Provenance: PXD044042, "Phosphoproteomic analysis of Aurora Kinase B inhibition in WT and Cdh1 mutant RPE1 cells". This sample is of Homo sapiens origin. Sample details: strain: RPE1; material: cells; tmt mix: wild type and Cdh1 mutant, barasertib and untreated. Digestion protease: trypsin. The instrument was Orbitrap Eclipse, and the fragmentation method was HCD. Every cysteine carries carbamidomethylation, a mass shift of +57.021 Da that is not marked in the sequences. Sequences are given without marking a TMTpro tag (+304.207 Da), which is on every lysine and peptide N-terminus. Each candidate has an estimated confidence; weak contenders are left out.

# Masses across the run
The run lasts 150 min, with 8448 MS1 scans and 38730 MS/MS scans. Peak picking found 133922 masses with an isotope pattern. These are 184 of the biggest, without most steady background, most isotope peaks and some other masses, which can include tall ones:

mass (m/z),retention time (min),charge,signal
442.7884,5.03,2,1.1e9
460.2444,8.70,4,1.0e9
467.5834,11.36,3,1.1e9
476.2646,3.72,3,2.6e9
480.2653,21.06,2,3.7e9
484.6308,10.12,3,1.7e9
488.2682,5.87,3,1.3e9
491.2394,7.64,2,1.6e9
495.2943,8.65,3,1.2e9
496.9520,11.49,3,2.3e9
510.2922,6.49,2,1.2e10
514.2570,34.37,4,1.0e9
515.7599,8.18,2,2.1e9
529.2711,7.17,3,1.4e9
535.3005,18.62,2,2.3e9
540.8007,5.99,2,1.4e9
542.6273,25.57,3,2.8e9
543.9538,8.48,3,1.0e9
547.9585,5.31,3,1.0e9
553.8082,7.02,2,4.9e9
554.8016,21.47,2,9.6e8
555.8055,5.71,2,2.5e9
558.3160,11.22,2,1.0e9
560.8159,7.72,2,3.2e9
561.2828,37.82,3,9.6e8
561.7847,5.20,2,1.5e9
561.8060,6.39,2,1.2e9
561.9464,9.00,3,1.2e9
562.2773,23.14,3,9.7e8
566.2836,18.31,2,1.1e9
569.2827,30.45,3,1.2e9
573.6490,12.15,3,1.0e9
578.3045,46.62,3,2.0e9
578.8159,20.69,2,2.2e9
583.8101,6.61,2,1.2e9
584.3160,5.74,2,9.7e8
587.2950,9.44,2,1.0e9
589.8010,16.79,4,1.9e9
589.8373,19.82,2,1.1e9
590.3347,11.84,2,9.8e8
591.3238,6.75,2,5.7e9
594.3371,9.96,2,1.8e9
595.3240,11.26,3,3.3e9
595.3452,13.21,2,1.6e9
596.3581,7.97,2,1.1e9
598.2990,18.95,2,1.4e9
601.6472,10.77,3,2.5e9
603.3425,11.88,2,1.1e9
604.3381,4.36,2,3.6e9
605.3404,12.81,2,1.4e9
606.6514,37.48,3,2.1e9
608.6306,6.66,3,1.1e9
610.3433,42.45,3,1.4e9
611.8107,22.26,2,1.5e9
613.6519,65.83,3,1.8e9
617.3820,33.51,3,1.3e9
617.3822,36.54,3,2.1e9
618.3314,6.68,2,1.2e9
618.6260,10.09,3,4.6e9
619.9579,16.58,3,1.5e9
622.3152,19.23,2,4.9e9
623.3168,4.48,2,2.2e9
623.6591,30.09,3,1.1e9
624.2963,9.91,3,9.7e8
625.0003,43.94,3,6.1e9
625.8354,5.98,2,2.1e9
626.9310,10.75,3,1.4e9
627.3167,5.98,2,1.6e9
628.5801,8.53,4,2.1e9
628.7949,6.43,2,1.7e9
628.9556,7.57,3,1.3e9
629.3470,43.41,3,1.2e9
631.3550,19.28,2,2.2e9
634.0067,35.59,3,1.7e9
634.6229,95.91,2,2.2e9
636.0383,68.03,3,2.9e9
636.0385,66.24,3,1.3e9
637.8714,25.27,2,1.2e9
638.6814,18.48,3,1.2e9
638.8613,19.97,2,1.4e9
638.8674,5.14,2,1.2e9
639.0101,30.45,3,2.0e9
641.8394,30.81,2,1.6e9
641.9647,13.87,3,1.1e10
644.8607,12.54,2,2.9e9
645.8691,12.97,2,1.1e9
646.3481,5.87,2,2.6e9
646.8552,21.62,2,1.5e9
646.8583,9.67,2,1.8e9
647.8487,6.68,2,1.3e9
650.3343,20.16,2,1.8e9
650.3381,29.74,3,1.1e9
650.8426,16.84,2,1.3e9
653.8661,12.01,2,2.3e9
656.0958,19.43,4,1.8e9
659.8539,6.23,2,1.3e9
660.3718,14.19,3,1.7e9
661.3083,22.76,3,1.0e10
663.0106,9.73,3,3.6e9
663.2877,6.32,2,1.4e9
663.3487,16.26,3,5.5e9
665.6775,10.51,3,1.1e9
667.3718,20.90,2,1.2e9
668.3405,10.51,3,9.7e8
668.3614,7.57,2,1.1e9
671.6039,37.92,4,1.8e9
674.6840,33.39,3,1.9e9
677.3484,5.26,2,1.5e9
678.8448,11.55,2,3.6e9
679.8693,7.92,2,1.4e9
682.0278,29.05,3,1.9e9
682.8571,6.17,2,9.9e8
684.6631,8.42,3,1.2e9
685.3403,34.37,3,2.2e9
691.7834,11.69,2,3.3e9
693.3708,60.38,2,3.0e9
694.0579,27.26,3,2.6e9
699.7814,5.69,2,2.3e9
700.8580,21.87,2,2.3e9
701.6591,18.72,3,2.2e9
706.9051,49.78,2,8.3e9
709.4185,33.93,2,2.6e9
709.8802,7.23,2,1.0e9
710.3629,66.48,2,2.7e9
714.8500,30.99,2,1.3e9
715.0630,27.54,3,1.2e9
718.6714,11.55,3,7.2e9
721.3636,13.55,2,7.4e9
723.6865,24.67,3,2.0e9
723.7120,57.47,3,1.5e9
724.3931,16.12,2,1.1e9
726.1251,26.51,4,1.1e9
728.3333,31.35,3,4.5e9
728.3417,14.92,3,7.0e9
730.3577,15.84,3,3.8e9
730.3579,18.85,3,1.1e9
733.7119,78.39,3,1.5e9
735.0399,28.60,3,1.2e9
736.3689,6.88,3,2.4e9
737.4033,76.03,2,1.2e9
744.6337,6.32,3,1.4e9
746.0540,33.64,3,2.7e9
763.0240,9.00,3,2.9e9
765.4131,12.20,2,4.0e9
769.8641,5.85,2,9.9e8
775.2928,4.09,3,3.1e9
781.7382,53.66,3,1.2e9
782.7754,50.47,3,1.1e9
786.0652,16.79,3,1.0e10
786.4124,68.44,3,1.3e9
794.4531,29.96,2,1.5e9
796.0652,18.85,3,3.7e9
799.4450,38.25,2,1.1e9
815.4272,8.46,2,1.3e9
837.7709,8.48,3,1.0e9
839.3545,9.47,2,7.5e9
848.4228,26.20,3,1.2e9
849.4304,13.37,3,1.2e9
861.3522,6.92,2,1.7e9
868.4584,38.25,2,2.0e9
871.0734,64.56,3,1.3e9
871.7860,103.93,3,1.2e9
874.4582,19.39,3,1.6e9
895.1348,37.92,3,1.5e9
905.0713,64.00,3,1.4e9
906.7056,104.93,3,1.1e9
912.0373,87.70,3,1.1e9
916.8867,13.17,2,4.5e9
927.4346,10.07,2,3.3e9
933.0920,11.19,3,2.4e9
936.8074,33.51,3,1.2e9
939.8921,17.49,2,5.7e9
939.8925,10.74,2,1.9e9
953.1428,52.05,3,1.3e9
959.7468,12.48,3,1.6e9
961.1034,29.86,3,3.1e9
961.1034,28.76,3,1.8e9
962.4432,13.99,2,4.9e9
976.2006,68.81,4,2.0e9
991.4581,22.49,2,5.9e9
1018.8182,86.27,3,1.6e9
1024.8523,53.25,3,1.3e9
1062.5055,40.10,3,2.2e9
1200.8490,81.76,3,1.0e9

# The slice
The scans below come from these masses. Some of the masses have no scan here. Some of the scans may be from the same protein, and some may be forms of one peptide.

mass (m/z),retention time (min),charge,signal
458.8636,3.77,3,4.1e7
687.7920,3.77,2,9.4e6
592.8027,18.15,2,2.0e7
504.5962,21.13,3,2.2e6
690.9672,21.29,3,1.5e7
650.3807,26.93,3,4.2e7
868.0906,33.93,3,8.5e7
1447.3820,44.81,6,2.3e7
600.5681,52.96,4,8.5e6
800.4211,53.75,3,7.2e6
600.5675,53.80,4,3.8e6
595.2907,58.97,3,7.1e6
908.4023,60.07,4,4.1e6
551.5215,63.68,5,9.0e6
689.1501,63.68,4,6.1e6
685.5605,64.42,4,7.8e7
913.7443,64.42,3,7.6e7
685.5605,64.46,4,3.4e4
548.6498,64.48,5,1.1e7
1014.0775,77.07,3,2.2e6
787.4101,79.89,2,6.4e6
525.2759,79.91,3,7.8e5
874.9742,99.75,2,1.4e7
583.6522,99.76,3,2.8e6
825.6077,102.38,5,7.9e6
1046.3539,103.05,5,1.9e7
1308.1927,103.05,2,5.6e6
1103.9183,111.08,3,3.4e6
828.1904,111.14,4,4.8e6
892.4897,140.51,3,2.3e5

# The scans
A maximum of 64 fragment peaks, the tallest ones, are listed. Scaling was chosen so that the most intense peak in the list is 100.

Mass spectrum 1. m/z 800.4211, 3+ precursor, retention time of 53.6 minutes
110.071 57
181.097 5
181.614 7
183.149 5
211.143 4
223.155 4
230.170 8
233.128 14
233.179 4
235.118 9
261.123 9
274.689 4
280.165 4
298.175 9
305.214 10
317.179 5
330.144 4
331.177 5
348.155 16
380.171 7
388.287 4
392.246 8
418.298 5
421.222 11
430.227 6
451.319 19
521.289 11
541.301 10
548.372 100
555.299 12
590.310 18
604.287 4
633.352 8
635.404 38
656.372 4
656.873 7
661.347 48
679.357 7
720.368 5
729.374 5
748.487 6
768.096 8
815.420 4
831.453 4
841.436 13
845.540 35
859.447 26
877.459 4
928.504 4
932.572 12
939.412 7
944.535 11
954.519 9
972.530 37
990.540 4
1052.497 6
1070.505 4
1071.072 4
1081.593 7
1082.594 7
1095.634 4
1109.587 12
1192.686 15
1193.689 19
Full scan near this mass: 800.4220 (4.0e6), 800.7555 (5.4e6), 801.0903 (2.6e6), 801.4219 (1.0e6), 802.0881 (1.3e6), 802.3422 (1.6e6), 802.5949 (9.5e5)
Proposed peptide: SES(+79.97)APTLHPYSPLSPK
Match probability: 98%
Source protein: RelA-associated inhibitor (PPP1R13L, Q8WUF5)
Labelled peaks:
* 451.32 = y1
* 548.37 = y2
* 274.69 = y2²⁺
* 635.40 = y3
* 748.49 = y4
* 845.54 = y5
* 932.57 = y6
* 1095.63 = y7
* 1192.69 = y8
* 392.25 = b1
* 521.29 = b2
* 1070.51 = b7
* 604.29 = b8²⁺
* 656.37 = y9-H2O²⁺
* 590.31 = b3-H3PO4
* 661.35 = b4-H3PO4
* 859.45 = b6-H3PO4
* 939.41 = b6-H2O
* 972.53 = b7-H3PO4
* 1052.50 = b7-H2O
* 1109.59 = b8-H3PO4
* 555.30 = b8-H3PO4²⁺
* 877.46 = b14-H3PO4²⁺
* 183.15 = internal PL-CO
* 211.14 = internal PL
* 233.13 = internal PY-CO
* 235.12 = internal HP
* 261.12 = internal PY
* 280.17 = internal SPL-H2O
* 298.18 = internal SPL
* 330.14 = internal PYS-H2O
* 348.16 = internal PYS
* 110.07 = imm(H)
* 305.21 = cleaved tag
* 1193.69 = y8 iso1

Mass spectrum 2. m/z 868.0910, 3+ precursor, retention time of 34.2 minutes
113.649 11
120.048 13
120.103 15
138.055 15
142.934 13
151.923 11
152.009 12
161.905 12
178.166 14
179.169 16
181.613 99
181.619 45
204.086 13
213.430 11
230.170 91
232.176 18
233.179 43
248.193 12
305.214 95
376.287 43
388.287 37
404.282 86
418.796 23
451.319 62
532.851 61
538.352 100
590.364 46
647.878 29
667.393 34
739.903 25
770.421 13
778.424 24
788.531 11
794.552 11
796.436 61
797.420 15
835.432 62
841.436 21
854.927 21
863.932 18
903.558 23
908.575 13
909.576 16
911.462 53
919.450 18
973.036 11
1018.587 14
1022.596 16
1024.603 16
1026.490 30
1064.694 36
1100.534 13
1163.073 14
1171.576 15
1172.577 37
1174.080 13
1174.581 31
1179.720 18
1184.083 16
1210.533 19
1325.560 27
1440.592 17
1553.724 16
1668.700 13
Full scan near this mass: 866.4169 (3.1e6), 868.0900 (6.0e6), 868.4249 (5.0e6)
Proposed peptide: VKLDDDS(+79.97)DDDEESK
Match probability: 99%
Source protein: Splicing factor, suppressor of white-apricot homolog (SFSWAP, Q12872)
Labelled peaks:
* 451.32 = y1
* 538.35 = y2
* 667.39 = y3
* 796.44 = y4
* 911.46 = y5
* 1026.49 = y6
* 404.28 = b1
* 418.80 = b2²⁺
* 1064.69 = b4
* 532.85 = b4²⁺
* 1179.72 = b5
* 590.36 = b5²⁺
* 647.88 = b6²⁺
* 778.42 = y4-H2O
* 1210.53 = y8-H3PO4
* 1325.56 = y9-H3PO4
* 1440.59 = y10-H3PO4
* 1668.70 = y12-H3PO4
* 739.90 = b8-H3PO4²⁺
* 797.42 = b9-H3PO4²⁺
* 854.93 = b10-H3PO4²⁺
* 919.45 = b11-H3PO4²⁺
* 376.29 = a1
* 835.43 = prec-H3PO4³⁺
* 305.21 = cleaved tag

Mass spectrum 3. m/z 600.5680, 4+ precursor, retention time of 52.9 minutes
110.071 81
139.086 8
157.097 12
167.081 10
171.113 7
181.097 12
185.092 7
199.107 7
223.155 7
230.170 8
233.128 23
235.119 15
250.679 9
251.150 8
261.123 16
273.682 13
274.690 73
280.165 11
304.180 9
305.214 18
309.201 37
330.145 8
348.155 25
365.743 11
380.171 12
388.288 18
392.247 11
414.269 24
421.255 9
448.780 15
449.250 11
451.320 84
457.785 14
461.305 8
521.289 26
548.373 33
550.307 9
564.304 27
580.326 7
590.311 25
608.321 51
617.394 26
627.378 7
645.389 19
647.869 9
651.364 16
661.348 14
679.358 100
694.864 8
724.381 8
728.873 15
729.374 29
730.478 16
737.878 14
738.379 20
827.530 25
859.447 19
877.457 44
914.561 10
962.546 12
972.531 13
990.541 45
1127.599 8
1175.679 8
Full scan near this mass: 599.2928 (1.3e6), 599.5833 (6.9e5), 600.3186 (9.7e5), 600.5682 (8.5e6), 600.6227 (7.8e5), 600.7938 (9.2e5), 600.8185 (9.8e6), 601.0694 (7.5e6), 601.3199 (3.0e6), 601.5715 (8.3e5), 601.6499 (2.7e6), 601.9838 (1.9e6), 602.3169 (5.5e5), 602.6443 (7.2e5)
The same neutral mass as scan 1, in a different charge state. A modification may sit on another residue here, which would move the fragments between the two sites. Recurring here: scan 1's b1, b2, y1, y2 and y2²⁺.
Proposed peptide: SESAPTLHPYSPLS(+79.97)PK
Match probability: 99%
Source protein: RelA-associated inhibitor (PPP1R13L, Q8WUF5)
Labelled peaks:
* 451.32 = y1
* 548.37 = y2
* 274.69 = y2²⁺
* 392.25 = b1
* 521.29 = b2
* 608.32 = b3
* 679.36 = b4
* 877.46 = b6
* 990.54 = b7
* 1127.60 = b8
* 564.30 = b8²⁺
* 737.88 = b11²⁺
* 617.39 = y3-H3PO4
* 309.20 = y3-H3PO4²⁺
* 730.48 = y4-H3PO4
* 365.74 = y4-H3PO4²⁺
* 827.53 = y5-H3PO4
* 414.27 = y5-H3PO4²⁺
* 914.56 = y6-H3PO4
* 457.79 = y6-H3PO4²⁺
* 590.31 = b3-H2O
* 661.35 = b4-H2O
* 859.45 = b6-H2O
* 972.53 = b7-H2O
* 728.87 = b11-H2O²⁺
* 580.33 = a3
* 651.36 = a4
* 962.55 = a7
* 157.10 = internal SP-CO
* 167.08 = internal SP-H2O
* 171.11 = internal PT-CO
* 181.10 = internal PT-H2O
* 185.09 = internal SP
* 199.11 = internal PT
* 223.16 = internal LH-CO
* 233.13 = internal PY-CO
* 235.12 = internal HP
* 251.15 = internal LH
* 261.12 = internal PY
* 330.15 = internal PYS-H2O
* 348.16 = internal PYS
* 449.25 = internal PTLH
* 110.07 = imm(H)
* 305.21 = cleaved tag
* 738.38 = b11²⁺ iso1

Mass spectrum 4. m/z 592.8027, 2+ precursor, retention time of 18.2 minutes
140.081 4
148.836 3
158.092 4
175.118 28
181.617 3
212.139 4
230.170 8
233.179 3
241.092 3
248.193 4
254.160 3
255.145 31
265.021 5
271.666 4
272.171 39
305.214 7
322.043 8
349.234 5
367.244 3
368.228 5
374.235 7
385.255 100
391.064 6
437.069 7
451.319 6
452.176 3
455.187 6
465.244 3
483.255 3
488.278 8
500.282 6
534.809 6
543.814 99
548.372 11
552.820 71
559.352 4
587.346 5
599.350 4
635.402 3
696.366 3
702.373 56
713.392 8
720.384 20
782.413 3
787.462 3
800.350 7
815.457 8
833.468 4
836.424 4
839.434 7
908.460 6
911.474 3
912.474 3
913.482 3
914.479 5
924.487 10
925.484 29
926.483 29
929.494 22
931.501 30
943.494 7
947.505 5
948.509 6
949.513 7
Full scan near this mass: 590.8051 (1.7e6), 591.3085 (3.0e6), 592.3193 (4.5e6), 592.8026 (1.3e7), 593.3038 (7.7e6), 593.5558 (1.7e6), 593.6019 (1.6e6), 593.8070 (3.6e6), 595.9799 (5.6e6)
Proposed peptide: S(+79.97)NVDIPR
Match probability: 99%
Source protein: Membrane-associated phosphatidylinositol transfer protein 2 (PITPNM2, Q9BZ72)
Labelled peaks:
* 175.12 = y1
* 272.17 = y2
* 385.26 = y3
* 500.28 = y4
* 599.35 = y5
* 713.39 = y6
* 800.35 = b4
* 158.09 = y1-NH3
* 254.16 = y2-H2O
* 255.15 = y2-NH3
* 367.24 = y3-H2O
* 368.23 = y3-NH3
* 483.26 = y4-NH3
* 696.37 = y6-NH3
* 488.28 = b2-H3PO4
* 587.35 = b3-H3PO4
* 702.37 = b4-H3PO4
* 815.46 = b5-H3PO4
* 543.81 = prec-H3PO4²⁺
* 305.21 = cleaved tag

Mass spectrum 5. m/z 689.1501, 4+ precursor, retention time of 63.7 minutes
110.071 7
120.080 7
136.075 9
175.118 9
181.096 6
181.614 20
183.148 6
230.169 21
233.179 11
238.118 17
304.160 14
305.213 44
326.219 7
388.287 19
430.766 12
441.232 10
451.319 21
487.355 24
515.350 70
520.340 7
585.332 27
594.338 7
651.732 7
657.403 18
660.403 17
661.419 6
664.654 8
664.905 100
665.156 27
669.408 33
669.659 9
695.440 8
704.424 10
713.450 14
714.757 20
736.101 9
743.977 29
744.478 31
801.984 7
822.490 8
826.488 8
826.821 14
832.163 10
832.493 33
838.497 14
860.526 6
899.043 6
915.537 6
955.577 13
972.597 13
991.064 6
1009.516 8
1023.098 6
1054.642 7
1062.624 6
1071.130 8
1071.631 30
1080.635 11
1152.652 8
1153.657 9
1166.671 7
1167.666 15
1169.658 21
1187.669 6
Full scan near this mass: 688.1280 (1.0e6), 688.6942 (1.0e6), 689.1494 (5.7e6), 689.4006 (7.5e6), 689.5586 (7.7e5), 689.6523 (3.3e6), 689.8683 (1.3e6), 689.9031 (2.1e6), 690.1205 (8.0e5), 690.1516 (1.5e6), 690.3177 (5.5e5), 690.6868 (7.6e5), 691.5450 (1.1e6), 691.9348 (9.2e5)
Proposed peptide: PLPTLEVKPPDRPSS(+79.97)K
Match probability: 90%
Runners-up: PLPTLEVKPPDRPS(+79.97)SK (10%)
Positional isomers that this scan does not fully resolve.
Source protein: Splicing factor, suppressor of white-apricot homolog (SFSWAP, Q12872)
Labelled peaks (top candidate):
* 451.32 = y1
* 515.35 = b2
* 713.45 = b4
* 955.58 = b6
* 1054.64 = b7
* 743.98 = b8²⁺
* 520.34 = y2-H3PO4
* 704.42 = y4-H3PO4
* 860.53 = y5-H3PO4
* 430.77 = y5-H3PO4²⁺
* 1169.66 = y8-H3PO4
* 585.33 = y8-H3PO4²⁺
* 915.54 = y11-H3PO4²⁺
* 1071.13 = y14-H3PO4²⁺
* 695.44 = b4-H2O
* 487.36 = a2
* 664.65 = prec-H3PO4⁴⁺
* 441.23 = internal PTLE
* 661.42 = internal EVK
* 972.60 = internal PTLEVK
* 305.21 = cleaved tag
* 744.48 = b8²⁺ iso1

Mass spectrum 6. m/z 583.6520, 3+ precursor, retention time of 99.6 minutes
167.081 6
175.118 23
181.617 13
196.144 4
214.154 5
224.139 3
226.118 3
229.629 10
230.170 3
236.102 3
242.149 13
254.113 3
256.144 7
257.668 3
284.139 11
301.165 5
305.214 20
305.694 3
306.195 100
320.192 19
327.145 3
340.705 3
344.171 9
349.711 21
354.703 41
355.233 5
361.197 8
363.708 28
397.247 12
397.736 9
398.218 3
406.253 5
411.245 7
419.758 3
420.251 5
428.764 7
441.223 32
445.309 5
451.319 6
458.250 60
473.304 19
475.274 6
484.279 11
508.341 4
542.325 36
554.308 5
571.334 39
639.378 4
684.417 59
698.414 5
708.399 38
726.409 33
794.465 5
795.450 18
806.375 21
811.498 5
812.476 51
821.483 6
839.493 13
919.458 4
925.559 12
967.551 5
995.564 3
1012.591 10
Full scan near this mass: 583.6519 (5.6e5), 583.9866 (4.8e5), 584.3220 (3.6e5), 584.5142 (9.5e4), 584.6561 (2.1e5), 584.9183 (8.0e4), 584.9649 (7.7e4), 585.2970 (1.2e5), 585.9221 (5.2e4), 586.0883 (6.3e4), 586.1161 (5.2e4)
Proposed peptide: PAS(+79.97)PSLQLLPWR
Match probability: 99%
Source protein: RelA-associated inhibitor (PPP1R13L, Q8WUF5)
Labelled peaks:
* 175.12 = y1
* 361.20 = y2
* 458.25 = y3
* 229.63 = y3²⁺
* 571.33 = y4
* 684.42 = y5
* 812.48 = y6
* 925.56 = y7
* 1012.59 = y8
* 473.30 = b2
* 344.17 = y2-NH3
* 441.22 = y3-NH3
* 554.31 = y4-NH3
* 795.45 = y6-NH3
* 995.56 = y8-NH3
* 542.33 = b3-H3PO4
* 639.38 = b4-H3PO4
* 726.41 = b5-H3PO4
* 806.38 = b5-H2O
* 839.49 = b6-H3PO4
* 919.46 = b6-H2O
* 967.55 = b7-H3PO4
* 445.31 = a2
* 214.15 = internal LQ-CO
* 242.15 = internal LQ
* 256.14 = internal PW-CO
* 284.14 = internal PW
* 355.23 = internal LQL
* 305.21 = cleaved tag

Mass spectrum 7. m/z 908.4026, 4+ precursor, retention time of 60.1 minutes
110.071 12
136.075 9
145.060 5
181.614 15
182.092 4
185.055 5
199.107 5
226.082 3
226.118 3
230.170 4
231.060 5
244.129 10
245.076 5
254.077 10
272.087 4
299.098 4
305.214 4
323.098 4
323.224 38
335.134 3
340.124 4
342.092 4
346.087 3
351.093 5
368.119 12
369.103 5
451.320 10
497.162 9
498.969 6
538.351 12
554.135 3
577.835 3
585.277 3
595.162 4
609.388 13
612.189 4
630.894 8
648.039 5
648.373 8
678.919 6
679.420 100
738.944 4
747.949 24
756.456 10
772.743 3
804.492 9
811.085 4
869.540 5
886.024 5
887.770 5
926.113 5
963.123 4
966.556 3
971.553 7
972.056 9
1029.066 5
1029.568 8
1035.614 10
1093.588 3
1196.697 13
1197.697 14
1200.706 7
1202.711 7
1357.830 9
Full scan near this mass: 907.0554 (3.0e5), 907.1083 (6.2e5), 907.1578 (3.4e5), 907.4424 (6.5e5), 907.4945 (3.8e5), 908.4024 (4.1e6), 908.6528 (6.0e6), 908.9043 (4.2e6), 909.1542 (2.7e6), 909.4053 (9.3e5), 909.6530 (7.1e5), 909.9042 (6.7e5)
Proposed peptide: SGVSSDNEDDDDEEDGNYLHPS(+79.97)LFASK
Match probability: 15%
Runners-up: SGVSS(+79.97)DNEDDDDEEDGNYLHPSLFASK (15%); SGVS(+79.97)SDNEDDDDEEDGNYLHPSLFASK (15%)
Positional isomers that this scan does not fully resolve.
Source protein: Splicing factor, suppressor of white-apricot homolog (SFSWAP, Q12872), if the peptide is right
Labelled peaks (top candidate):
* 451.32 = y1
* 538.35 = y2
* 609.39 = y3
* 756.46 = y4
* 869.54 = y5
* 1035.61 = y7-H3PO4
* 110.07 = imm(H)
* 136.08 = imm(Y)
* 305.21 = cleaved tag

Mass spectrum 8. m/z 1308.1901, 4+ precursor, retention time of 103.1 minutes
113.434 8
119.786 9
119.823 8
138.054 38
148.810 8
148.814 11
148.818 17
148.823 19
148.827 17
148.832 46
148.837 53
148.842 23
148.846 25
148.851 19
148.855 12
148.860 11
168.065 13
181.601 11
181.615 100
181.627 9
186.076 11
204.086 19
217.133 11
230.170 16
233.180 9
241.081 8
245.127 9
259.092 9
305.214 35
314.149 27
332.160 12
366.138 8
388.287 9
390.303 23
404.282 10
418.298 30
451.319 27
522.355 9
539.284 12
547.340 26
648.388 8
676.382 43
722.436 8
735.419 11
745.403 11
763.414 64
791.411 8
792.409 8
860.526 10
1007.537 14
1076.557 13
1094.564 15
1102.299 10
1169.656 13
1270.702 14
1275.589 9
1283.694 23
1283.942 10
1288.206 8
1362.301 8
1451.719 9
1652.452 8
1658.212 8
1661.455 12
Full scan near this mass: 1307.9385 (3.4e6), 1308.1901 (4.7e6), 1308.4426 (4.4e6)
Proposed peptide: IEESPFSVEESSTTPCPLLTGGRPLPTLEVKPPDRPSS(+79.97)K selected as M+2
Match probability: 40%
Runners-up: IEESPFSVEESSTTPCPLLTGGRPLPTLEVKPPDRPS(+79.97)SK selected as M+2 (20%); IEESPFSVEESSTT(+79.97)PCPLLTGGRPLPTLEVKPPDRPSSK selected as M+2 (10%); IEESPFSVEESS(+79.97)TTPCPLLTGGRPLPTLEVKPPDRPSSK selected as M+2 (5%)
Positional isomers that this scan does not fully resolve.
Source protein: Splicing factor, suppressor of white-apricot homolog (SFSWAP, Q12872), if the peptide is right
Labelled peaks (top candidate):
* 451.32 = y1
* 418.30 = b1
* 547.34 = b2
* 676.38 = b3
* 763.41 = b4
* 1007.54 = b6
* 1094.56 = b7
* 1451.72 = b10
* 860.53 = y5-H3PO4
* 1169.66 = y8-H3PO4
* 745.40 = b4-H2O
* 1076.56 = b7-H2O
* 390.30 = a1
* 648.39 = a3
* 735.42 = a4
* 314.15 = internal SPF-H2O
* 332.16 = internal SPF
* 305.21 = cleaved tag

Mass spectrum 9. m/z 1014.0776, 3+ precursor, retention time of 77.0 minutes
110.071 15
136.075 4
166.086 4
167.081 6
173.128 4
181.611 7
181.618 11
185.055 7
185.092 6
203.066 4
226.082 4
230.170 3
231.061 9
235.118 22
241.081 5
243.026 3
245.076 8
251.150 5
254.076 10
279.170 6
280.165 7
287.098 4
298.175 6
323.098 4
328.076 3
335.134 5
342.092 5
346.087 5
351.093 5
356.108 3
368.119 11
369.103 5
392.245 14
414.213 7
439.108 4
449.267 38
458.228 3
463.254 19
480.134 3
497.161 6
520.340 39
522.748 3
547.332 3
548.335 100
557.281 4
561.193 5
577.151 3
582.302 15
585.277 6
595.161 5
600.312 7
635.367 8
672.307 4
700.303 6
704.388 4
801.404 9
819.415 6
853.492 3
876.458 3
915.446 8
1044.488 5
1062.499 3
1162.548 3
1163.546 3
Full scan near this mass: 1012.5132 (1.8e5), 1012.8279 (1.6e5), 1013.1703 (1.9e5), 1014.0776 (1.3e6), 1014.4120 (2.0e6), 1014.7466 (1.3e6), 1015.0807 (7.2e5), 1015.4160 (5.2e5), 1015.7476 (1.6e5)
Proposed peptide: SGVSS(+79.97)DNEDDDDEEDGNYLHPSLF
Match probability: 98%
Source protein: Splicing factor, suppressor of white-apricot homolog (SFSWAP, Q12872)
Labelled peaks:
* 166.09 = y1
* 279.17 = y2
* 463.25 = y4
* 600.31 = y5
* 876.46 = y7
* 1162.55 = y10
* 392.25 = b1
* 449.27 = b2
* 548.34 = b3
* 635.37 = b4
* 582.30 = y5-H2O
* 704.39 = b5-H3PO4
* 819.42 = b6-H3PO4
* 1062.50 = b8-H3PO4
* 520.34 = a3
* 167.08 = internal PS-H2O
* 185.09 = internal PS
* 203.07 = internal DD-CO
* 231.06 = internal DD
* 235.12 = internal HP
* 245.08 = internal ED
* 251.15 = internal LH
* 280.17 = internal PSL-H2O
* 287.10 = internal DGN
* 298.18 = internal PSL
* 335.13 = internal GNY
* 346.09 = internal DDD
* 414.21 = internal YLH
* 110.07 = imm(H)
* 136.08 = imm(Y)
* 1163.55 = y10 iso1

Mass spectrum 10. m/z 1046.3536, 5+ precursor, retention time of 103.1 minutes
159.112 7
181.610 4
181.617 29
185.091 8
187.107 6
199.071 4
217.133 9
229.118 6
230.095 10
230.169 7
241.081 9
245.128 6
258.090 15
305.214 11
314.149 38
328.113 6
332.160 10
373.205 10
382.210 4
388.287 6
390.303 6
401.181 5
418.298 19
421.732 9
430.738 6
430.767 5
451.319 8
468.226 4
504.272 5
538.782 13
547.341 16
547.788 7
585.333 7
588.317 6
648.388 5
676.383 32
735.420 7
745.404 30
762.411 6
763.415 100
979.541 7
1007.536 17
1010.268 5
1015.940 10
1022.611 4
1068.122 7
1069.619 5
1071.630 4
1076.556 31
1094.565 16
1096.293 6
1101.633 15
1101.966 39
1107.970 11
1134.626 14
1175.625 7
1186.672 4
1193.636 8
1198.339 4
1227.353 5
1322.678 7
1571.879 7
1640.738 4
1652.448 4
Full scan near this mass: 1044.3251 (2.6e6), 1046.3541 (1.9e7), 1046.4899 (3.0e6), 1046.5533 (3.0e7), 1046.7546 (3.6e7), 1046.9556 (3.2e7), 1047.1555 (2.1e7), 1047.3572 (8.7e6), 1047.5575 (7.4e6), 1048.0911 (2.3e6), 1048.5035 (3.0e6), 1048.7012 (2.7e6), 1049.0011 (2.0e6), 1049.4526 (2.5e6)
Proposed peptide: IEESPFSVEESSTTPCPLLTGGRPLPTLEVKPPDRPSS(+79.97)K
Match probability: 55%
Runners-up: IEESPFSVEESSTTPCPLLTGGRPLPTLEVKPPDRPS(+79.97)SK (35%)
Positional isomers that this scan does not fully resolve.
Source protein: Splicing factor, suppressor of white-apricot homolog (SFSWAP, Q12872)
Labelled peaks (top candidate):
* 451.32 = y1
* 418.30 = b1
* 547.34 = b2
* 676.38 = b3
* 763.42 = b4
* 1007.54 = b6
* 1094.57 = b7
* 1193.64 = b8
* 1322.68 = b9
* 430.77 = y5-H3PO4²⁺
* 585.33 = y8-H3PO4²⁺
* 1022.61 = y13-H3PO4²⁺
* 745.40 = b4-H2O
* 1076.56 = b7-H2O
* 1175.63 = b8-H2O
* 390.30 = a1
* 648.39 = a3
* 735.42 = a4
* 979.54 = a6
* 159.11 = internal SV-CO
* 185.09 = internal SP
* 187.11 = internal SV
* 217.13 = internal PF-CO
* 229.12 = internal VE
* 230.10 = internal PC-CO
* 245.13 = internal PF
* 258.09 = internal PC
* 314.15 = internal SPF-H2O
* 332.16 = internal SPF
* 468.23 = internal PCPL
* 305.21 = cleaved tag

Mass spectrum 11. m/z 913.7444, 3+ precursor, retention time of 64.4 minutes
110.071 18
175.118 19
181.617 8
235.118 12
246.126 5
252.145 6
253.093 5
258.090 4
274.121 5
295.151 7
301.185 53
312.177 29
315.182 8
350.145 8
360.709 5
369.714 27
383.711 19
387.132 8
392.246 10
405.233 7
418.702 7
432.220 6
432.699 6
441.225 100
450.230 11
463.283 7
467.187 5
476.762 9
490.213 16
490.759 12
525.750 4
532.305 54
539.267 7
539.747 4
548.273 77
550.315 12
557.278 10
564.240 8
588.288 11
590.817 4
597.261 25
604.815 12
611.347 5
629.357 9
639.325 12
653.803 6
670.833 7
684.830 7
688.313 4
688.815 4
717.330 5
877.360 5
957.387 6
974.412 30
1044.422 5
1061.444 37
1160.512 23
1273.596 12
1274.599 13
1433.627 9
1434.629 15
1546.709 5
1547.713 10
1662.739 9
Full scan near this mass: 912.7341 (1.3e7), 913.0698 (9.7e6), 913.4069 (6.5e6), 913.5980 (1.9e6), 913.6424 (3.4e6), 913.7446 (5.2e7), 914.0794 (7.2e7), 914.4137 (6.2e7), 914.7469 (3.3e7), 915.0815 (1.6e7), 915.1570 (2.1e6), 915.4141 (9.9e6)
Proposed peptide: SAS(+79.97)PHDVDLCLVSPCEFEHR
Match probability: 99%
Source protein: Microtubule-associated protein 1S (MAP1S, Q66K74)
Labelled peaks:
* 175.12 = y1
* 312.18 = y2
* 588.29 = y4
* 717.33 = y5
* 877.36 = y6
* 974.41 = y7
* 1061.44 = y8
* 1160.51 = y9
* 1273.60 = y10
* 1433.63 = y11
* 1546.71 = y12
* 392.25 = b1
* 463.28 = b2
* 432.70 = b5²⁺
* 490.21 = b6²⁺
* 539.75 = b7²⁺
* 597.26 = b8²⁺
* 653.80 = b9²⁺
* 295.15 = y2-NH3
* 957.39 = y7-NH3
* 1044.42 = y8-NH3
* 532.31 = b3-H3PO4
* 629.36 = b4-H3PO4
* 383.71 = b5-H3PO4²⁺
* 490.76 = b7-H3PO4²⁺
* 548.27 = b8-H3PO4²⁺
* 604.82 = b9-H3PO4²⁺
* 684.83 = b10-H3PO4²⁺
* 235.12 = internal PH
* 246.13 = internal LC-CO
* 253.09 = internal HD
* 258.09 = internal PC
* 274.12 = internal LC
* 350.15 = internal PHD
* 387.13 = internal PCE
* 467.19 = internal HDVD
* 564.24 = internal PHDVD
* 110.07 = imm(H)
* 1274.60 = y10 iso1
* 1434.63 = y11 iso1

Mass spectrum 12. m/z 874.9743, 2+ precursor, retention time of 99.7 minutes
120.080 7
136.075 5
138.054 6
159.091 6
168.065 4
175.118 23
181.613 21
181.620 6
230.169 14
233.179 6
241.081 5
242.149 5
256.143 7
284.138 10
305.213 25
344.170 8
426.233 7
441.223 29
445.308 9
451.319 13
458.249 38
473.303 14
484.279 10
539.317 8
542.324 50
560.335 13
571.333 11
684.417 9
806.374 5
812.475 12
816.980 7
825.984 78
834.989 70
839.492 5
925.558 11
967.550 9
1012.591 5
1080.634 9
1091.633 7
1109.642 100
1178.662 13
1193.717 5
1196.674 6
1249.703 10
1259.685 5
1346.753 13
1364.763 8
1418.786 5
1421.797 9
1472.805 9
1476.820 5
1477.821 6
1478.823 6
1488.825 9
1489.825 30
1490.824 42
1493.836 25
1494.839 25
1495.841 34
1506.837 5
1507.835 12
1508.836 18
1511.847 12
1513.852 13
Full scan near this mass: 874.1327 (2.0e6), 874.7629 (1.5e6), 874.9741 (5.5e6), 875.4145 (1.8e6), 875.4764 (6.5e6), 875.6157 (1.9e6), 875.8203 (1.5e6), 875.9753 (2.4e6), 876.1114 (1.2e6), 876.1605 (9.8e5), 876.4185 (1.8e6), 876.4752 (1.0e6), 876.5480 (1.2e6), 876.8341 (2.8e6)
Same neutral mass as scan 6, at another charge and at about the same time. Shared peaks include that scan's b2, y1, y3, y4, y5, y6, y7 and y8.
Proposed peptide: PAS(+79.97)PSLQLLPWR
Match probability: 99%
Source protein: RelA-associated inhibitor (PPP1R13L, Q8WUF5)
Labelled peaks:
* 175.12 = y1
* 458.25 = y3
* 571.33 = y4
* 684.42 = y5
* 812.48 = y6
* 925.56 = y7
* 1012.59 = y8
* 1109.64 = y9
* 473.30 = b2
* 344.17 = y2-NH3
* 441.22 = y3-NH3
* 1091.63 = y9-H2O
* 1178.66 = y10-H3PO4
* 1249.70 = y11-H3PO4
* 542.32 = b3-H3PO4
* 806.37 = b5-H2O
* 839.49 = b6-H3PO4
* 967.55 = b7-H3PO4
* 1080.63 = b8-H3PO4
* 1193.72 = b9-H3PO4
* 445.31 = a2
* 825.98 = prec-H3PO4²⁺
* 242.15 = internal LQ
* 256.14 = internal PW-CO
* 284.14 = internal PW
* 426.23 = internal PSLQ
* 539.32 = internal PSLQL
* 159.09 = imm(W)
* 305.21 = cleaved tag

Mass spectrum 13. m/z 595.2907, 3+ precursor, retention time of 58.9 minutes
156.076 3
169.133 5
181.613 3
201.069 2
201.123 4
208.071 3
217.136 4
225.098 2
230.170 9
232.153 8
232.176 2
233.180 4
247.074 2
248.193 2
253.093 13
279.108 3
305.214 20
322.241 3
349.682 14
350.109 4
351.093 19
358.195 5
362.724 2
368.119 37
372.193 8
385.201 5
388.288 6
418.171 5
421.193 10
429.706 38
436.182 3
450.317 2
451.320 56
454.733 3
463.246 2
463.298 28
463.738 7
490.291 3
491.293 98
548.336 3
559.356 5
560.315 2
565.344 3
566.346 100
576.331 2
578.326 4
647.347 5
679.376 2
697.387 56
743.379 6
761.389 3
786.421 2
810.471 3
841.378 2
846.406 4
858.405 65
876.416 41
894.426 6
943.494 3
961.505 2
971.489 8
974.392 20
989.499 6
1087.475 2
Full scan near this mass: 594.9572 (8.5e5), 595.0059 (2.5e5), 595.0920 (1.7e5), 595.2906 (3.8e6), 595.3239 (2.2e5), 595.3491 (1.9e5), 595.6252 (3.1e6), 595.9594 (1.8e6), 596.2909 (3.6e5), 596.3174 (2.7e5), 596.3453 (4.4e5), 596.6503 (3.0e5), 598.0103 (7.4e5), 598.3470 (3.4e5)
Proposed peptide: WSS(+79.97)NDLMDK
Match probability: 98%
Source protein: Membrane-associated phosphatidylinositol transfer protein 2 (PITPNM2, Q9BZ72)
Labelled peaks:
* 451.32 = y1
* 566.35 = y2
* 697.39 = y3
* 810.47 = y4
* 491.29 = b1
* 578.33 = b2
* 974.39 = b5
* 1087.48 = b6
* 548.34 = y2-H2O
* 679.38 = y3-H2O
* 560.32 = b2-H2O
* 647.35 = b3-H3PO4
* 761.39 = b4-H3PO4
* 876.42 = b5-H3PO4
* 989.50 = b6-H3PO4
* 463.30 = a1
* 247.07 = internal MD
* 305.21 = cleaved tag

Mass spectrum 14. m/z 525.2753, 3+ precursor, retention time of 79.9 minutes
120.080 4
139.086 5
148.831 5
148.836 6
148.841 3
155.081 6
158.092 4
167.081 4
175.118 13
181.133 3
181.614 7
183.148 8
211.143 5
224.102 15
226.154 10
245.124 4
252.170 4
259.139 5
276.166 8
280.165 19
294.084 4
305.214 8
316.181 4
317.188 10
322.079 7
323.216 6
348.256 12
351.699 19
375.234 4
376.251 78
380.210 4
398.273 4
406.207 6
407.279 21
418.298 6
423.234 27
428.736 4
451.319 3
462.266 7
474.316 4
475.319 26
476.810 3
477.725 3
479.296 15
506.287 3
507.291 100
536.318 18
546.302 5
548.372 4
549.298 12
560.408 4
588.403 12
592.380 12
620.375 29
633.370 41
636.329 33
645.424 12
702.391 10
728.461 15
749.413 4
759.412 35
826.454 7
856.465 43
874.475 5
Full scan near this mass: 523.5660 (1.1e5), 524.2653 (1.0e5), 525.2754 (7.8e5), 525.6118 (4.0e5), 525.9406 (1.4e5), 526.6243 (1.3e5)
Proposed peptide: AMLPGS(+79.97)PLFTR
Match probability: 99%
Source protein: RelA-associated inhibitor (PPP1R13L, Q8WUF5)
Labelled peaks:
* 175.12 = y1
* 276.17 = y2
* 423.23 = y3
* 536.32 = y4
* 633.37 = y5
* 317.19 = y5²⁺
* 477.73 = y8²⁺
* 376.25 = b1
* 507.29 = b2
* 620.38 = b3
* 158.09 = y1-NH3
* 259.14 = y2-NH3
* 406.21 = y3-NH3
* 702.39 = y6-H3PO4
* 351.70 = y6-H3PO4²⁺
* 759.41 = y7-H3PO4
* 380.21 = y7-H3PO4²⁺
* 856.47 = y8-H3PO4
* 428.74 = y8-H3PO4²⁺
* 348.26 = a1
* 479.30 = a2
* 592.38 = a3
* 155.08 = internal PG
* 183.15 = internal LP-CO
* 211.14 = internal LP
* 322.08 = internal PGS(+79.97)
* 120.08 = imm(F)
* 305.21 = cleaved tag

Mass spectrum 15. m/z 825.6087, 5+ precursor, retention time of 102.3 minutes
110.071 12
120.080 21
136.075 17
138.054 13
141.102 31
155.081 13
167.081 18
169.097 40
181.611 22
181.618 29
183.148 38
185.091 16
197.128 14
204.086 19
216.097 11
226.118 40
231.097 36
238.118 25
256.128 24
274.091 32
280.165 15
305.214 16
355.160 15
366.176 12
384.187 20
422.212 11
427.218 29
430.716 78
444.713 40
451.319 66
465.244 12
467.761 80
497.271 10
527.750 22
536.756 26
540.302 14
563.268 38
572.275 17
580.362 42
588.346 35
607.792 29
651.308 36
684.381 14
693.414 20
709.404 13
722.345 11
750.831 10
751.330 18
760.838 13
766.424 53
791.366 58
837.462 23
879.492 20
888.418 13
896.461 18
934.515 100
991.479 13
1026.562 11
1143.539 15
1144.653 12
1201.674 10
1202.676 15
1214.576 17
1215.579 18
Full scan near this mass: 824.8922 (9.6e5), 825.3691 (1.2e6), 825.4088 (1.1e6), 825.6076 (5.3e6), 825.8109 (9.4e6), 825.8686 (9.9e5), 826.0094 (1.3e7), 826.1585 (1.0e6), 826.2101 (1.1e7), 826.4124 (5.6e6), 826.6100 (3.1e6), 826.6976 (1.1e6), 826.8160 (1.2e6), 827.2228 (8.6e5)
Proposed peptide: CGEAS(+79.97)PPSAACGSPASQLVATPSLELGPIPAGEEK
Match probability: 90%
Source protein: Microtubule-associated protein 1S (MAP1S, Q66K74)
Labelled peaks:
* 451.32 = y1
* 580.36 = y2
* 709.40 = y3
* 766.42 = y4
* 837.46 = y5
* 934.52 = y6
* 467.76 = y6²⁺
* 1144.65 = y8
* 1201.67 = y9
* 465.24 = b1
* 651.31 = b3
* 722.35 = b4
* 791.37 = b5-H3PO4
* 888.42 = b6-H3PO4
* 1143.54 = b9-H3PO4
* 1214.58 = b10-H3PO4
* 226.12 = internal PAG
* 238.12 = internal PSA-H2O
* 256.13 = internal PSA
* 355.16 = internal PAGE
* 384.19 = internal PASQ
* 427.22 = internal PSLE
* 497.27 = internal PASQL
* 540.30 = internal PSLEL
* 305.21 = cleaved tag
* 1202.68 = y9 iso1
* 1215.58 = b10-H3PO4 iso1

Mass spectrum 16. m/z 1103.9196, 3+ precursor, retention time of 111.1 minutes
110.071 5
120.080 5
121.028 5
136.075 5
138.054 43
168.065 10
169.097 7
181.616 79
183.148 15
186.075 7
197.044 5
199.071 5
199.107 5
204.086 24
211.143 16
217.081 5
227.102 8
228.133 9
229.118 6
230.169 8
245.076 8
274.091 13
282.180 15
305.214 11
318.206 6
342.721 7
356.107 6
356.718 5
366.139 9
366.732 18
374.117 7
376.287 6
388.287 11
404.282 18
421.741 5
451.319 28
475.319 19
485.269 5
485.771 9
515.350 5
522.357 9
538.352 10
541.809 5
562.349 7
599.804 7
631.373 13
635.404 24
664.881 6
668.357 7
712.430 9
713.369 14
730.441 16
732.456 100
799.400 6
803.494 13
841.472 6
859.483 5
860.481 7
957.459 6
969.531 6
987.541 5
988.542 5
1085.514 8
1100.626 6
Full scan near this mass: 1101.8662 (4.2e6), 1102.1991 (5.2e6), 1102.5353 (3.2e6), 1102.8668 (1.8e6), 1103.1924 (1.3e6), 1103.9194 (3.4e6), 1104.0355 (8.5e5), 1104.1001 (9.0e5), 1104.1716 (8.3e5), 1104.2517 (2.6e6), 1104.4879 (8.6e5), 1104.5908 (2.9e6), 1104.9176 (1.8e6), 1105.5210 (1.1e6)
Proposed peptide: VASS(+79.97)VEQLNIIEDEVSQPLAAPPSK
Match probability: 95%
Source protein: Membrane-associated phosphatidylinositol transfer protein 2 (PITPNM2, Q9BZ72)
Labelled peaks:
* 451.32 = y1
* 538.35 = y2
* 635.40 = y3
* 318.21 = y3²⁺
* 732.46 = y4
* 366.73 = y4²⁺
* 803.49 = y5
* 404.28 = b1
* 475.32 = b2
* 562.35 = b3
* 957.46 = b6
* 1085.51 = b7
* 631.37 = b4-H3PO4
* 730.44 = b5-H3PO4
* 859.48 = b6-H3PO4
* 987.54 = b7-H3PO4
* 1100.63 = b8-H3PO4
* 376.29 = a1
* 282.18 = internal PLA
* 356.11 = internal EDE-H2O
* 374.12 = internal EDE
* 305.21 = cleaved tag
* 988.54 = b7-H3PO4 iso1

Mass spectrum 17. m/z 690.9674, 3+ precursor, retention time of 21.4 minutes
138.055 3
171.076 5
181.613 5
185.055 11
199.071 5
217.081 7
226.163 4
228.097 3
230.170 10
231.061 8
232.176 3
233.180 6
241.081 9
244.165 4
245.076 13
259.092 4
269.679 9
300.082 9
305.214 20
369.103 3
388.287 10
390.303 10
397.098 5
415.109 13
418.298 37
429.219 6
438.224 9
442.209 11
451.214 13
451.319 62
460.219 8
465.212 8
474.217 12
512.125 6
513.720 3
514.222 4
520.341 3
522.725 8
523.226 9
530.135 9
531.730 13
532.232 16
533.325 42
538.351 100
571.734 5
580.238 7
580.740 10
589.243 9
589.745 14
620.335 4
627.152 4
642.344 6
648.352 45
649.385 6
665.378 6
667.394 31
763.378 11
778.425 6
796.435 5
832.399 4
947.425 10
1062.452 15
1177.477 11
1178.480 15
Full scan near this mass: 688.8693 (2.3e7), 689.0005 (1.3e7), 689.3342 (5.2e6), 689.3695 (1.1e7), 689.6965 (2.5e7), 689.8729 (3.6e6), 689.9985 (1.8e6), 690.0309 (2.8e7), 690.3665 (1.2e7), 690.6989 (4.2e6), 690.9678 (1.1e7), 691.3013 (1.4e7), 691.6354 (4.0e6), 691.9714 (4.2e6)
Against scan 2, the neutral mass is about 531.37 Da lighter. Recurring here: that scan's y1, y2, y3 and y4. Moved by the same mass: scan 2's b4 to 533.33 (b2 here), b5 to 648.35 (b3 here).
Proposed peptide: LDDDS(+79.97)DDDEESK
Match probability: 99%
Source protein: Splicing factor, suppressor of white-apricot homolog (SFSWAP, Q12872)
Labelled peaks:
* 451.32 = y1
* 226.16 = y1²⁺
* 538.35 = y2
* 269.68 = y2²⁺
* 667.39 = y3
* 796.44 = y4
* 418.30 = b1
* 533.33 = b2
* 648.35 = b3
* 763.38 = b4
* 520.34 = y2-H2O
* 649.39 = y3-H2O
* 778.43 = y4-H2O
* 832.40 = b5-H3PO4
* 947.43 = b6-H3PO4
* 1062.45 = b7-H3PO4
* 1177.48 = b8-H3PO4
* 390.30 = a1
* 199.07 = internal ES-H2O
* 217.08 = internal ES
* 231.06 = internal DD
* 241.08 = internal EE-H2O
* 245.08 = internal DE
* 259.09 = internal EE
* 305.21 = cleaved tag
* 1178.48 = b8-H3PO4 iso1

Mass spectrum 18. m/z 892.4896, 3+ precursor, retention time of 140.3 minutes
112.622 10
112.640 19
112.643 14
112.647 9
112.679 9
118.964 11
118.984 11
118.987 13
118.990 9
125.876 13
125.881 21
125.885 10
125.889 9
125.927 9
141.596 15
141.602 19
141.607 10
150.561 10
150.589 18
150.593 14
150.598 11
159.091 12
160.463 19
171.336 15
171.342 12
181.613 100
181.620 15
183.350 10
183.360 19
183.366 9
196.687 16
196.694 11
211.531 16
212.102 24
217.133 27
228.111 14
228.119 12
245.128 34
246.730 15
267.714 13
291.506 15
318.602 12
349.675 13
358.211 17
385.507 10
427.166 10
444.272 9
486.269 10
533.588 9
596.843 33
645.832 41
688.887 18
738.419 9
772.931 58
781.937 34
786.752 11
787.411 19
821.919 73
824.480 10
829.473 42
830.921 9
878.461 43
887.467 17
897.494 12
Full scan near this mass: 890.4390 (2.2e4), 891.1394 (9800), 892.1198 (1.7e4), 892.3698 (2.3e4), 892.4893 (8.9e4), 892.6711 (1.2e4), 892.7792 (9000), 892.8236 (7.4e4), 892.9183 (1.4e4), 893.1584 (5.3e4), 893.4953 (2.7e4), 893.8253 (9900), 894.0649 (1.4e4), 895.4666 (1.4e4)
Proposed peptide: not identified

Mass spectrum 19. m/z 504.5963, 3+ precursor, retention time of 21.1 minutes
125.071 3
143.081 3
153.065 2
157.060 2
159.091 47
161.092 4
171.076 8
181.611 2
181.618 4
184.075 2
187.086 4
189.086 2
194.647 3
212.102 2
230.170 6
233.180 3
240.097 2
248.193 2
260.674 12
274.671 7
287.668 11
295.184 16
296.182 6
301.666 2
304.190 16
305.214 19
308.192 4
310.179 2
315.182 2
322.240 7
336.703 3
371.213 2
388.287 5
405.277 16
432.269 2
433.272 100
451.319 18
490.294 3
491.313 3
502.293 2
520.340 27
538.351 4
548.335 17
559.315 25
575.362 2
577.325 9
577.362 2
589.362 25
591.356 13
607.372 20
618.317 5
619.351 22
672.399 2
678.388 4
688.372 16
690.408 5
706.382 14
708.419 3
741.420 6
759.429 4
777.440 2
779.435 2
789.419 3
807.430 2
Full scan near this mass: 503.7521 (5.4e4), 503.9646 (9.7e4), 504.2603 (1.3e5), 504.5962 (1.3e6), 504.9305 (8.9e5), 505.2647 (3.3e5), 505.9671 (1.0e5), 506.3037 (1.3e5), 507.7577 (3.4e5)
Proposed peptide: QWSTSS(+79.97)K
Match probability: 95%
Source protein: Membrane-associated phosphatidylinositol transfer protein 2 (PITPNM2, Q9BZ72)
Labelled peaks:
* 451.32 = y1
* 618.32 = y2
* 433.27 = b1
* 619.35 = b2
* 706.38 = b3
* 807.43 = b4
* 520.34 = y2-H3PO4
* 260.67 = y2-H3PO4²⁺
* 607.37 = y3-H3PO4
* 304.19 = y3-H3PO4²⁺
* 708.42 = y4-H3PO4
* 688.37 = b3-H2O
* 789.42 = b4-H2O
* 405.28 = a1
* 591.36 = a2
* 678.39 = a3
* 779.44 = a4
* 161.09 = internal ST-CO
* 171.08 = internal ST-H2O
* 189.09 = internal ST
* 159.09 = imm(W)
* 305.21 = cleaved tag

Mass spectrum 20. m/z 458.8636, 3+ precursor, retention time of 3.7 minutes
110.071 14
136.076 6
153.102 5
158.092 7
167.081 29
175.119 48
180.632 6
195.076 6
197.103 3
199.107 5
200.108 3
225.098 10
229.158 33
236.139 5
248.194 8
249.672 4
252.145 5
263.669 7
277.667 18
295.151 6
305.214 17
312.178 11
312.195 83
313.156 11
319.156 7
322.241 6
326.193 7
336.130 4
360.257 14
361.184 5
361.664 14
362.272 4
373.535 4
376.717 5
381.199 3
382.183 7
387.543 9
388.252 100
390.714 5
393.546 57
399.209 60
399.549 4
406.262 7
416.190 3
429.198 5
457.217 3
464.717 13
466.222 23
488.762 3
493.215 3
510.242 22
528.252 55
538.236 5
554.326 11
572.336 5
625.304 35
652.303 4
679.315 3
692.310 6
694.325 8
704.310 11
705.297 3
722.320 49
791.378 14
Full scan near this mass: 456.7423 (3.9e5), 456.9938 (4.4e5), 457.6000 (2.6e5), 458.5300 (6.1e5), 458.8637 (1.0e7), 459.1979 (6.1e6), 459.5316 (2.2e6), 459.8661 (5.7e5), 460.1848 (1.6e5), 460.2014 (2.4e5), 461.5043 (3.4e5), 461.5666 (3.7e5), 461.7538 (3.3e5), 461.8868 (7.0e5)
Proposed peptide: T(+79.97)PS(+79.97)PESHR
Match probability: 99%
Source protein: Microtubule-associated protein 1S (MAP1S, Q66K74)
Labelled peaks:
* 175.12 = y1
* 312.18 = y2
* 399.21 = y3
* 200.11 = y3²⁺
* 528.25 = y4
* 625.30 = y5
* 313.16 = y5²⁺
* 158.09 = y1-NH3
* 295.15 = y2-NH3
* 381.20 = y3-H2O
* 382.18 = y3-NH3
* 510.24 = y4-H2O
* 694.33 = y6-H3PO4
* 791.38 = y7-H3PO4
* 652.30 = b3-H3PO4
* 110.07 = imm(H)
* 305.21 = cleaved tag

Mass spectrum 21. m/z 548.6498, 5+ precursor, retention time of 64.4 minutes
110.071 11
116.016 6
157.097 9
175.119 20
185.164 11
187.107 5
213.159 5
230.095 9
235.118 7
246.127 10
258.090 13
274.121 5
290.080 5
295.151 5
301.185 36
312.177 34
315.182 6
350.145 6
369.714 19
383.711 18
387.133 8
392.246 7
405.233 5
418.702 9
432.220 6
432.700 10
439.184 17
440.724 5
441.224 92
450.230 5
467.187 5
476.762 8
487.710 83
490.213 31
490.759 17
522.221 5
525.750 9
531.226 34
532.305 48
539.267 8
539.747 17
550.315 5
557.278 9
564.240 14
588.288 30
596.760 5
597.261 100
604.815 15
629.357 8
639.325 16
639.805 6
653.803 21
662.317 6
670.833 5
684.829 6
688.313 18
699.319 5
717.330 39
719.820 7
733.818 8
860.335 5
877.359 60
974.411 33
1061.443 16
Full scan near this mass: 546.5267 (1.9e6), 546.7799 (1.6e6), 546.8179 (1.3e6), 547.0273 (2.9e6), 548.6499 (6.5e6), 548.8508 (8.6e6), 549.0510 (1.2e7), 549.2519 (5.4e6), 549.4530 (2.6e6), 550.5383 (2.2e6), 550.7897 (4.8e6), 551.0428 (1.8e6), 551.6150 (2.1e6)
Same neutral mass as scan 11, in a different charge state and at about the same time. The peaks in common include that scan's b9²⁺, y1, y2, y4, y5, y6, y7 and y8.
Proposed peptide: SAS(+79.97)PHDVDLCLVSPCEFEHR
Match probability: 98%
Source protein: Microtubule-associated protein 1S (MAP1S, Q66K74)
Labelled peaks:
* 175.12 = y1
* 312.18 = y2
* 441.22 = y3
* 588.29 = y4
* 717.33 = y5
* 877.36 = y6
* 439.18 = y6²⁺
* 974.41 = y7
* 487.71 = y7²⁺
* 1061.44 = y8
* 531.23 = y8²⁺
* 392.25 = b1
* 432.70 = b5²⁺
* 490.21 = b6²⁺
* 539.75 = b7²⁺
* 597.26 = b8²⁺
* 653.80 = b9²⁺
* 733.82 = b10²⁺
* 295.15 = y2-NH3
* 699.32 = y5-H2O
* 860.34 = y6-NH3
* 522.22 = y8-H2O²⁺
* 532.31 = b3-H3PO4
* 629.36 = b4-H3PO4
* 383.71 = b5-H3PO4²⁺
* 490.76 = b7-H3PO4²⁺
* 604.82 = b9-H3PO4²⁺
* 684.83 = b10-H3PO4²⁺
* 185.16 = internal LV-CO
* 187.11 = internal VS
* 213.16 = internal LV
* 230.10 = internal PC-CO
* 235.12 = internal PH
* 246.13 = internal LC-CO
* 258.09 = internal PC
* 274.12 = internal LC
* 290.08 = internal CE
* 350.15 = internal PHD
* 387.13 = internal PCE
* 467.19 = internal HDVD
* 564.24 = internal PHDVD
* 110.07 = imm(H)

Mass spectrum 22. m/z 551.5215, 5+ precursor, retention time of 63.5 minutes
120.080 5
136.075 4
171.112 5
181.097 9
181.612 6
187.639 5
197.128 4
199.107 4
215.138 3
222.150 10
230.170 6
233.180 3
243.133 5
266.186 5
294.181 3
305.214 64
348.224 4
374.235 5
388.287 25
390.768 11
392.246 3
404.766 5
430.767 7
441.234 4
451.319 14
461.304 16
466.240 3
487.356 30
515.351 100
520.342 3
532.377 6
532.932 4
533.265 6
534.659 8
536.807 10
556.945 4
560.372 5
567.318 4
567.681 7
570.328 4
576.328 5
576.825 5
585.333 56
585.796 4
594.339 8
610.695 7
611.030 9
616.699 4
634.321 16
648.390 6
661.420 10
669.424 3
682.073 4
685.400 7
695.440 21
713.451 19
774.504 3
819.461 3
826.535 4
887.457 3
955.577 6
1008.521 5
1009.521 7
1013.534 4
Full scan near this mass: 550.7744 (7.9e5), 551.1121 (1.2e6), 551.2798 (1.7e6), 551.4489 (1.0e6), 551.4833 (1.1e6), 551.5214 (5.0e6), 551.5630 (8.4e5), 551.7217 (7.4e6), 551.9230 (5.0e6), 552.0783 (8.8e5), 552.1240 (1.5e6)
The same neutral mass as scan 5, in a different charge state and at about the same time. Shared peaks include scan 5's b2, b4, b6 and y1.
Proposed peptide: PLPTLEVKPPDRPSS(+79.97)K
Match probability: 80%
Runners-up: PLPTLEVKPPDRPS(+79.97)SK (15%)
Positional isomers that this scan does not fully resolve.
Source protein: Splicing factor, suppressor of white-apricot homolog (SFSWAP, Q12872)
Labelled peaks (top candidate):
* 451.32 = y1
* 585.80 = y7²⁺
* 634.32 = y8²⁺
* 567.32 = y9³⁺
* 515.35 = b2
* 713.45 = b4
* 826.54 = b5
* 955.58 = b6
* 520.34 = y2-H3PO4
* 430.77 = y5-H3PO4²⁺
* 536.81 = y7-H3PO4²⁺
* 585.33 = y8-H3PO4²⁺
* 695.44 = b4-H2O
* 487.36 = a2
* 171.11 = internal PT-CO
* 181.10 = internal PT-H2O
* 197.13 = internal TL-H2O
* 199.11 = internal PT
* 215.14 = internal TL
* 243.13 = internal LE
* 441.23 = internal PTLE
* 466.24 = internal PPDR
* 532.38 = internal VK
* 661.42 = internal EVK
* 774.50 = internal LEVK
* 305.21 = cleaved tag

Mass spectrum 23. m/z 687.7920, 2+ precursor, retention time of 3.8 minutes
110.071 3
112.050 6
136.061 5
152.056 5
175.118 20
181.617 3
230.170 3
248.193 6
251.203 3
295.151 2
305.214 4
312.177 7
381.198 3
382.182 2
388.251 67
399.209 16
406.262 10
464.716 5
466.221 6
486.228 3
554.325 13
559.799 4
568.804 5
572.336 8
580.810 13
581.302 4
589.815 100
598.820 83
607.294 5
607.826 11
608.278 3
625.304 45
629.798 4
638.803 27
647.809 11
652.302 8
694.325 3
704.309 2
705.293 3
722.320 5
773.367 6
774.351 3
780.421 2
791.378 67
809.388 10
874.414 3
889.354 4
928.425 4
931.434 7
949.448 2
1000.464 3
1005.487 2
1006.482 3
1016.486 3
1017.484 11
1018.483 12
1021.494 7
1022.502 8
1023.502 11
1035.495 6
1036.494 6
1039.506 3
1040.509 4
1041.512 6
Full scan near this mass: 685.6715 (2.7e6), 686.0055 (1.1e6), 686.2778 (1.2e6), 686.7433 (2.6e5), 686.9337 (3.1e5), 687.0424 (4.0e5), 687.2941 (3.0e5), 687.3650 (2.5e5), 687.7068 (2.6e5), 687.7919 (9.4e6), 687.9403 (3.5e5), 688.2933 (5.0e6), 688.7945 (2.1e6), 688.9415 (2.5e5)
The same neutral mass as scan 20, at another charge and at about the same time. Recurring here: that scan's y1, y2, y3 and y5.
Proposed peptide: T(+79.97)PS(+79.97)PESHR
Match probability: 99%
Source protein: Microtubule-associated protein 1S (MAP1S, Q66K74)
Labelled peaks:
* 175.12 = y1
* 312.18 = y2
* 399.21 = y3
* 625.30 = y5
* 889.35 = y7
* 486.23 = b1
* 295.15 = y2-NH3
* 381.20 = y3-H2O
* 382.18 = y3-NH3
* 607.29 = y5-H2O
* 608.28 = y5-NH3
* 694.33 = y6-H3PO4
* 791.38 = y7-H3PO4
* 652.30 = b3-H3PO4
* 638.80 = prec-H3PO4²⁺
* 110.07 = imm(H)
* 305.21 = cleaved tag

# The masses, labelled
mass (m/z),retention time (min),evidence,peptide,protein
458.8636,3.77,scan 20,T(+79.97)PS(+79.97)PESHR,MAP1S
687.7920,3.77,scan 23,T(+79.97)PS(+79.97)PESHR,MAP1S
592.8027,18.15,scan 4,S(+79.97)NVDIPR,PITPNM2
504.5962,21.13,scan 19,QWSTSS(+79.97)K,PITPNM2
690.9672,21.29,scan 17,LDDDS(+79.97)DDDEESK,SFSWAP
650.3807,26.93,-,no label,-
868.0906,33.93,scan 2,VKLDDDS(+79.97)DDDEESK,SFSWAP
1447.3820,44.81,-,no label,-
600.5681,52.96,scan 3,SESAPTLHPYSPLS(+79.97)PK,PPP1R13L
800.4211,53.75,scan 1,SES(+79.97)APTLHPYSPLSPK,PPP1R13L
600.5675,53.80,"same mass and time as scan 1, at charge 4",SES(+79.97)APTLHPYSPLSPK,PPP1R13L
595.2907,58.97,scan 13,WSS(+79.97)NDLMDK,PITPNM2
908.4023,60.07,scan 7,SGVSSDNEDDDDEEDGNYLHPS(+79.97)LFASK (only a guess),"SFSWAP, if the peptide is right"
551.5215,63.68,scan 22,PLPTLEVKPPDRPSS(+79.97)K (site uncertain),SFSWAP
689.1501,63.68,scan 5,PLPTLEVKPPDRPSS(+79.97)K (site uncertain),SFSWAP
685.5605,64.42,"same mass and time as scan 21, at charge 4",SAS(+79.97)PHDVDLCLVSPCEFEHR,MAP1S
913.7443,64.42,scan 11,SAS(+79.97)PHDVDLCLVSPCEFEHR,MAP1S
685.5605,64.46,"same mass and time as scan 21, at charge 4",SAS(+79.97)PHDVDLCLVSPCEFEHR,MAP1S
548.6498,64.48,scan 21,SAS(+79.97)PHDVDLCLVSPCEFEHR,MAP1S
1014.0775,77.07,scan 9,SGVSS(+79.97)DNEDDDDEEDGNYLHPSLF,SFSWAP
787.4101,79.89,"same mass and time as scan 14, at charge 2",AMLPGS(+79.97)PLFTR,PPP1R13L
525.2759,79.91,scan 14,AMLPGS(+79.97)PLFTR,PPP1R13L
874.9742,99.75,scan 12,PAS(+79.97)PSLQLLPWR,PPP1R13L
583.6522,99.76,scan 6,PAS(+79.97)PSLQLLPWR,PPP1R13L
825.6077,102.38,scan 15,CGEAS(+79.97)PPSAACGSPASQLVATPSLELGPIPAGEEK,MAP1S
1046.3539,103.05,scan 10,IEESPFSVEESSTTPCPLLTGGRPLPTLEVKPPDRPSS(+79.97)K (site uncertain),SFSWAP
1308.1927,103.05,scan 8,IEESPFSVEESSTTPCPLLTGGRPLPTLEVKPPDRPSS(+79.97)K selected as M+2 (only a guess),"SFSWAP, if the peptide is right"
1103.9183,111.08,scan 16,VASS(+79.97)VEQLNIIEDEVSQPLAAPPSK,PITPNM2
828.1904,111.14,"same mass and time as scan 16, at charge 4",VASS(+79.97)VEQLNIIEDEVSQPLAAPPSK,PITPNM2
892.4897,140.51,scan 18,no label,-

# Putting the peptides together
- Scans 1, 3, 6, 12 and 14: 3 peptides of RelA-associated inhibitor (PPP1R13L, Q8WUF5). These scans cover residues 100-115, 278-289 and 390-400 of its 828 residues.
- Scans 2, 5, 9, 10, 17 and 22: 5 peptides of Splicing factor, suppressor of white-apricot homolog (SFSWAP, Q12872). These scans cover residues 279-302, 598-611 and 706-744 of its 951 residues. Scans 7 and 8 may belong here too.
- Scans 4, 13, 16 and 19: 4 peptides of Membrane-associated phosphatidylinositol transfer protein 2 (PITPNM2, Q9BZ72). These scans cover residues 303-309, 366-374, 397-421 and 644-650 of its 1349 residues.
- Scans 11, 15, 20, 21 and 23: 3 peptides of Microtubule-associated protein 1S (MAP1S, Q66K74). These scans cover residues 588-622, 638-645 and 729-748 of its 1059 residues.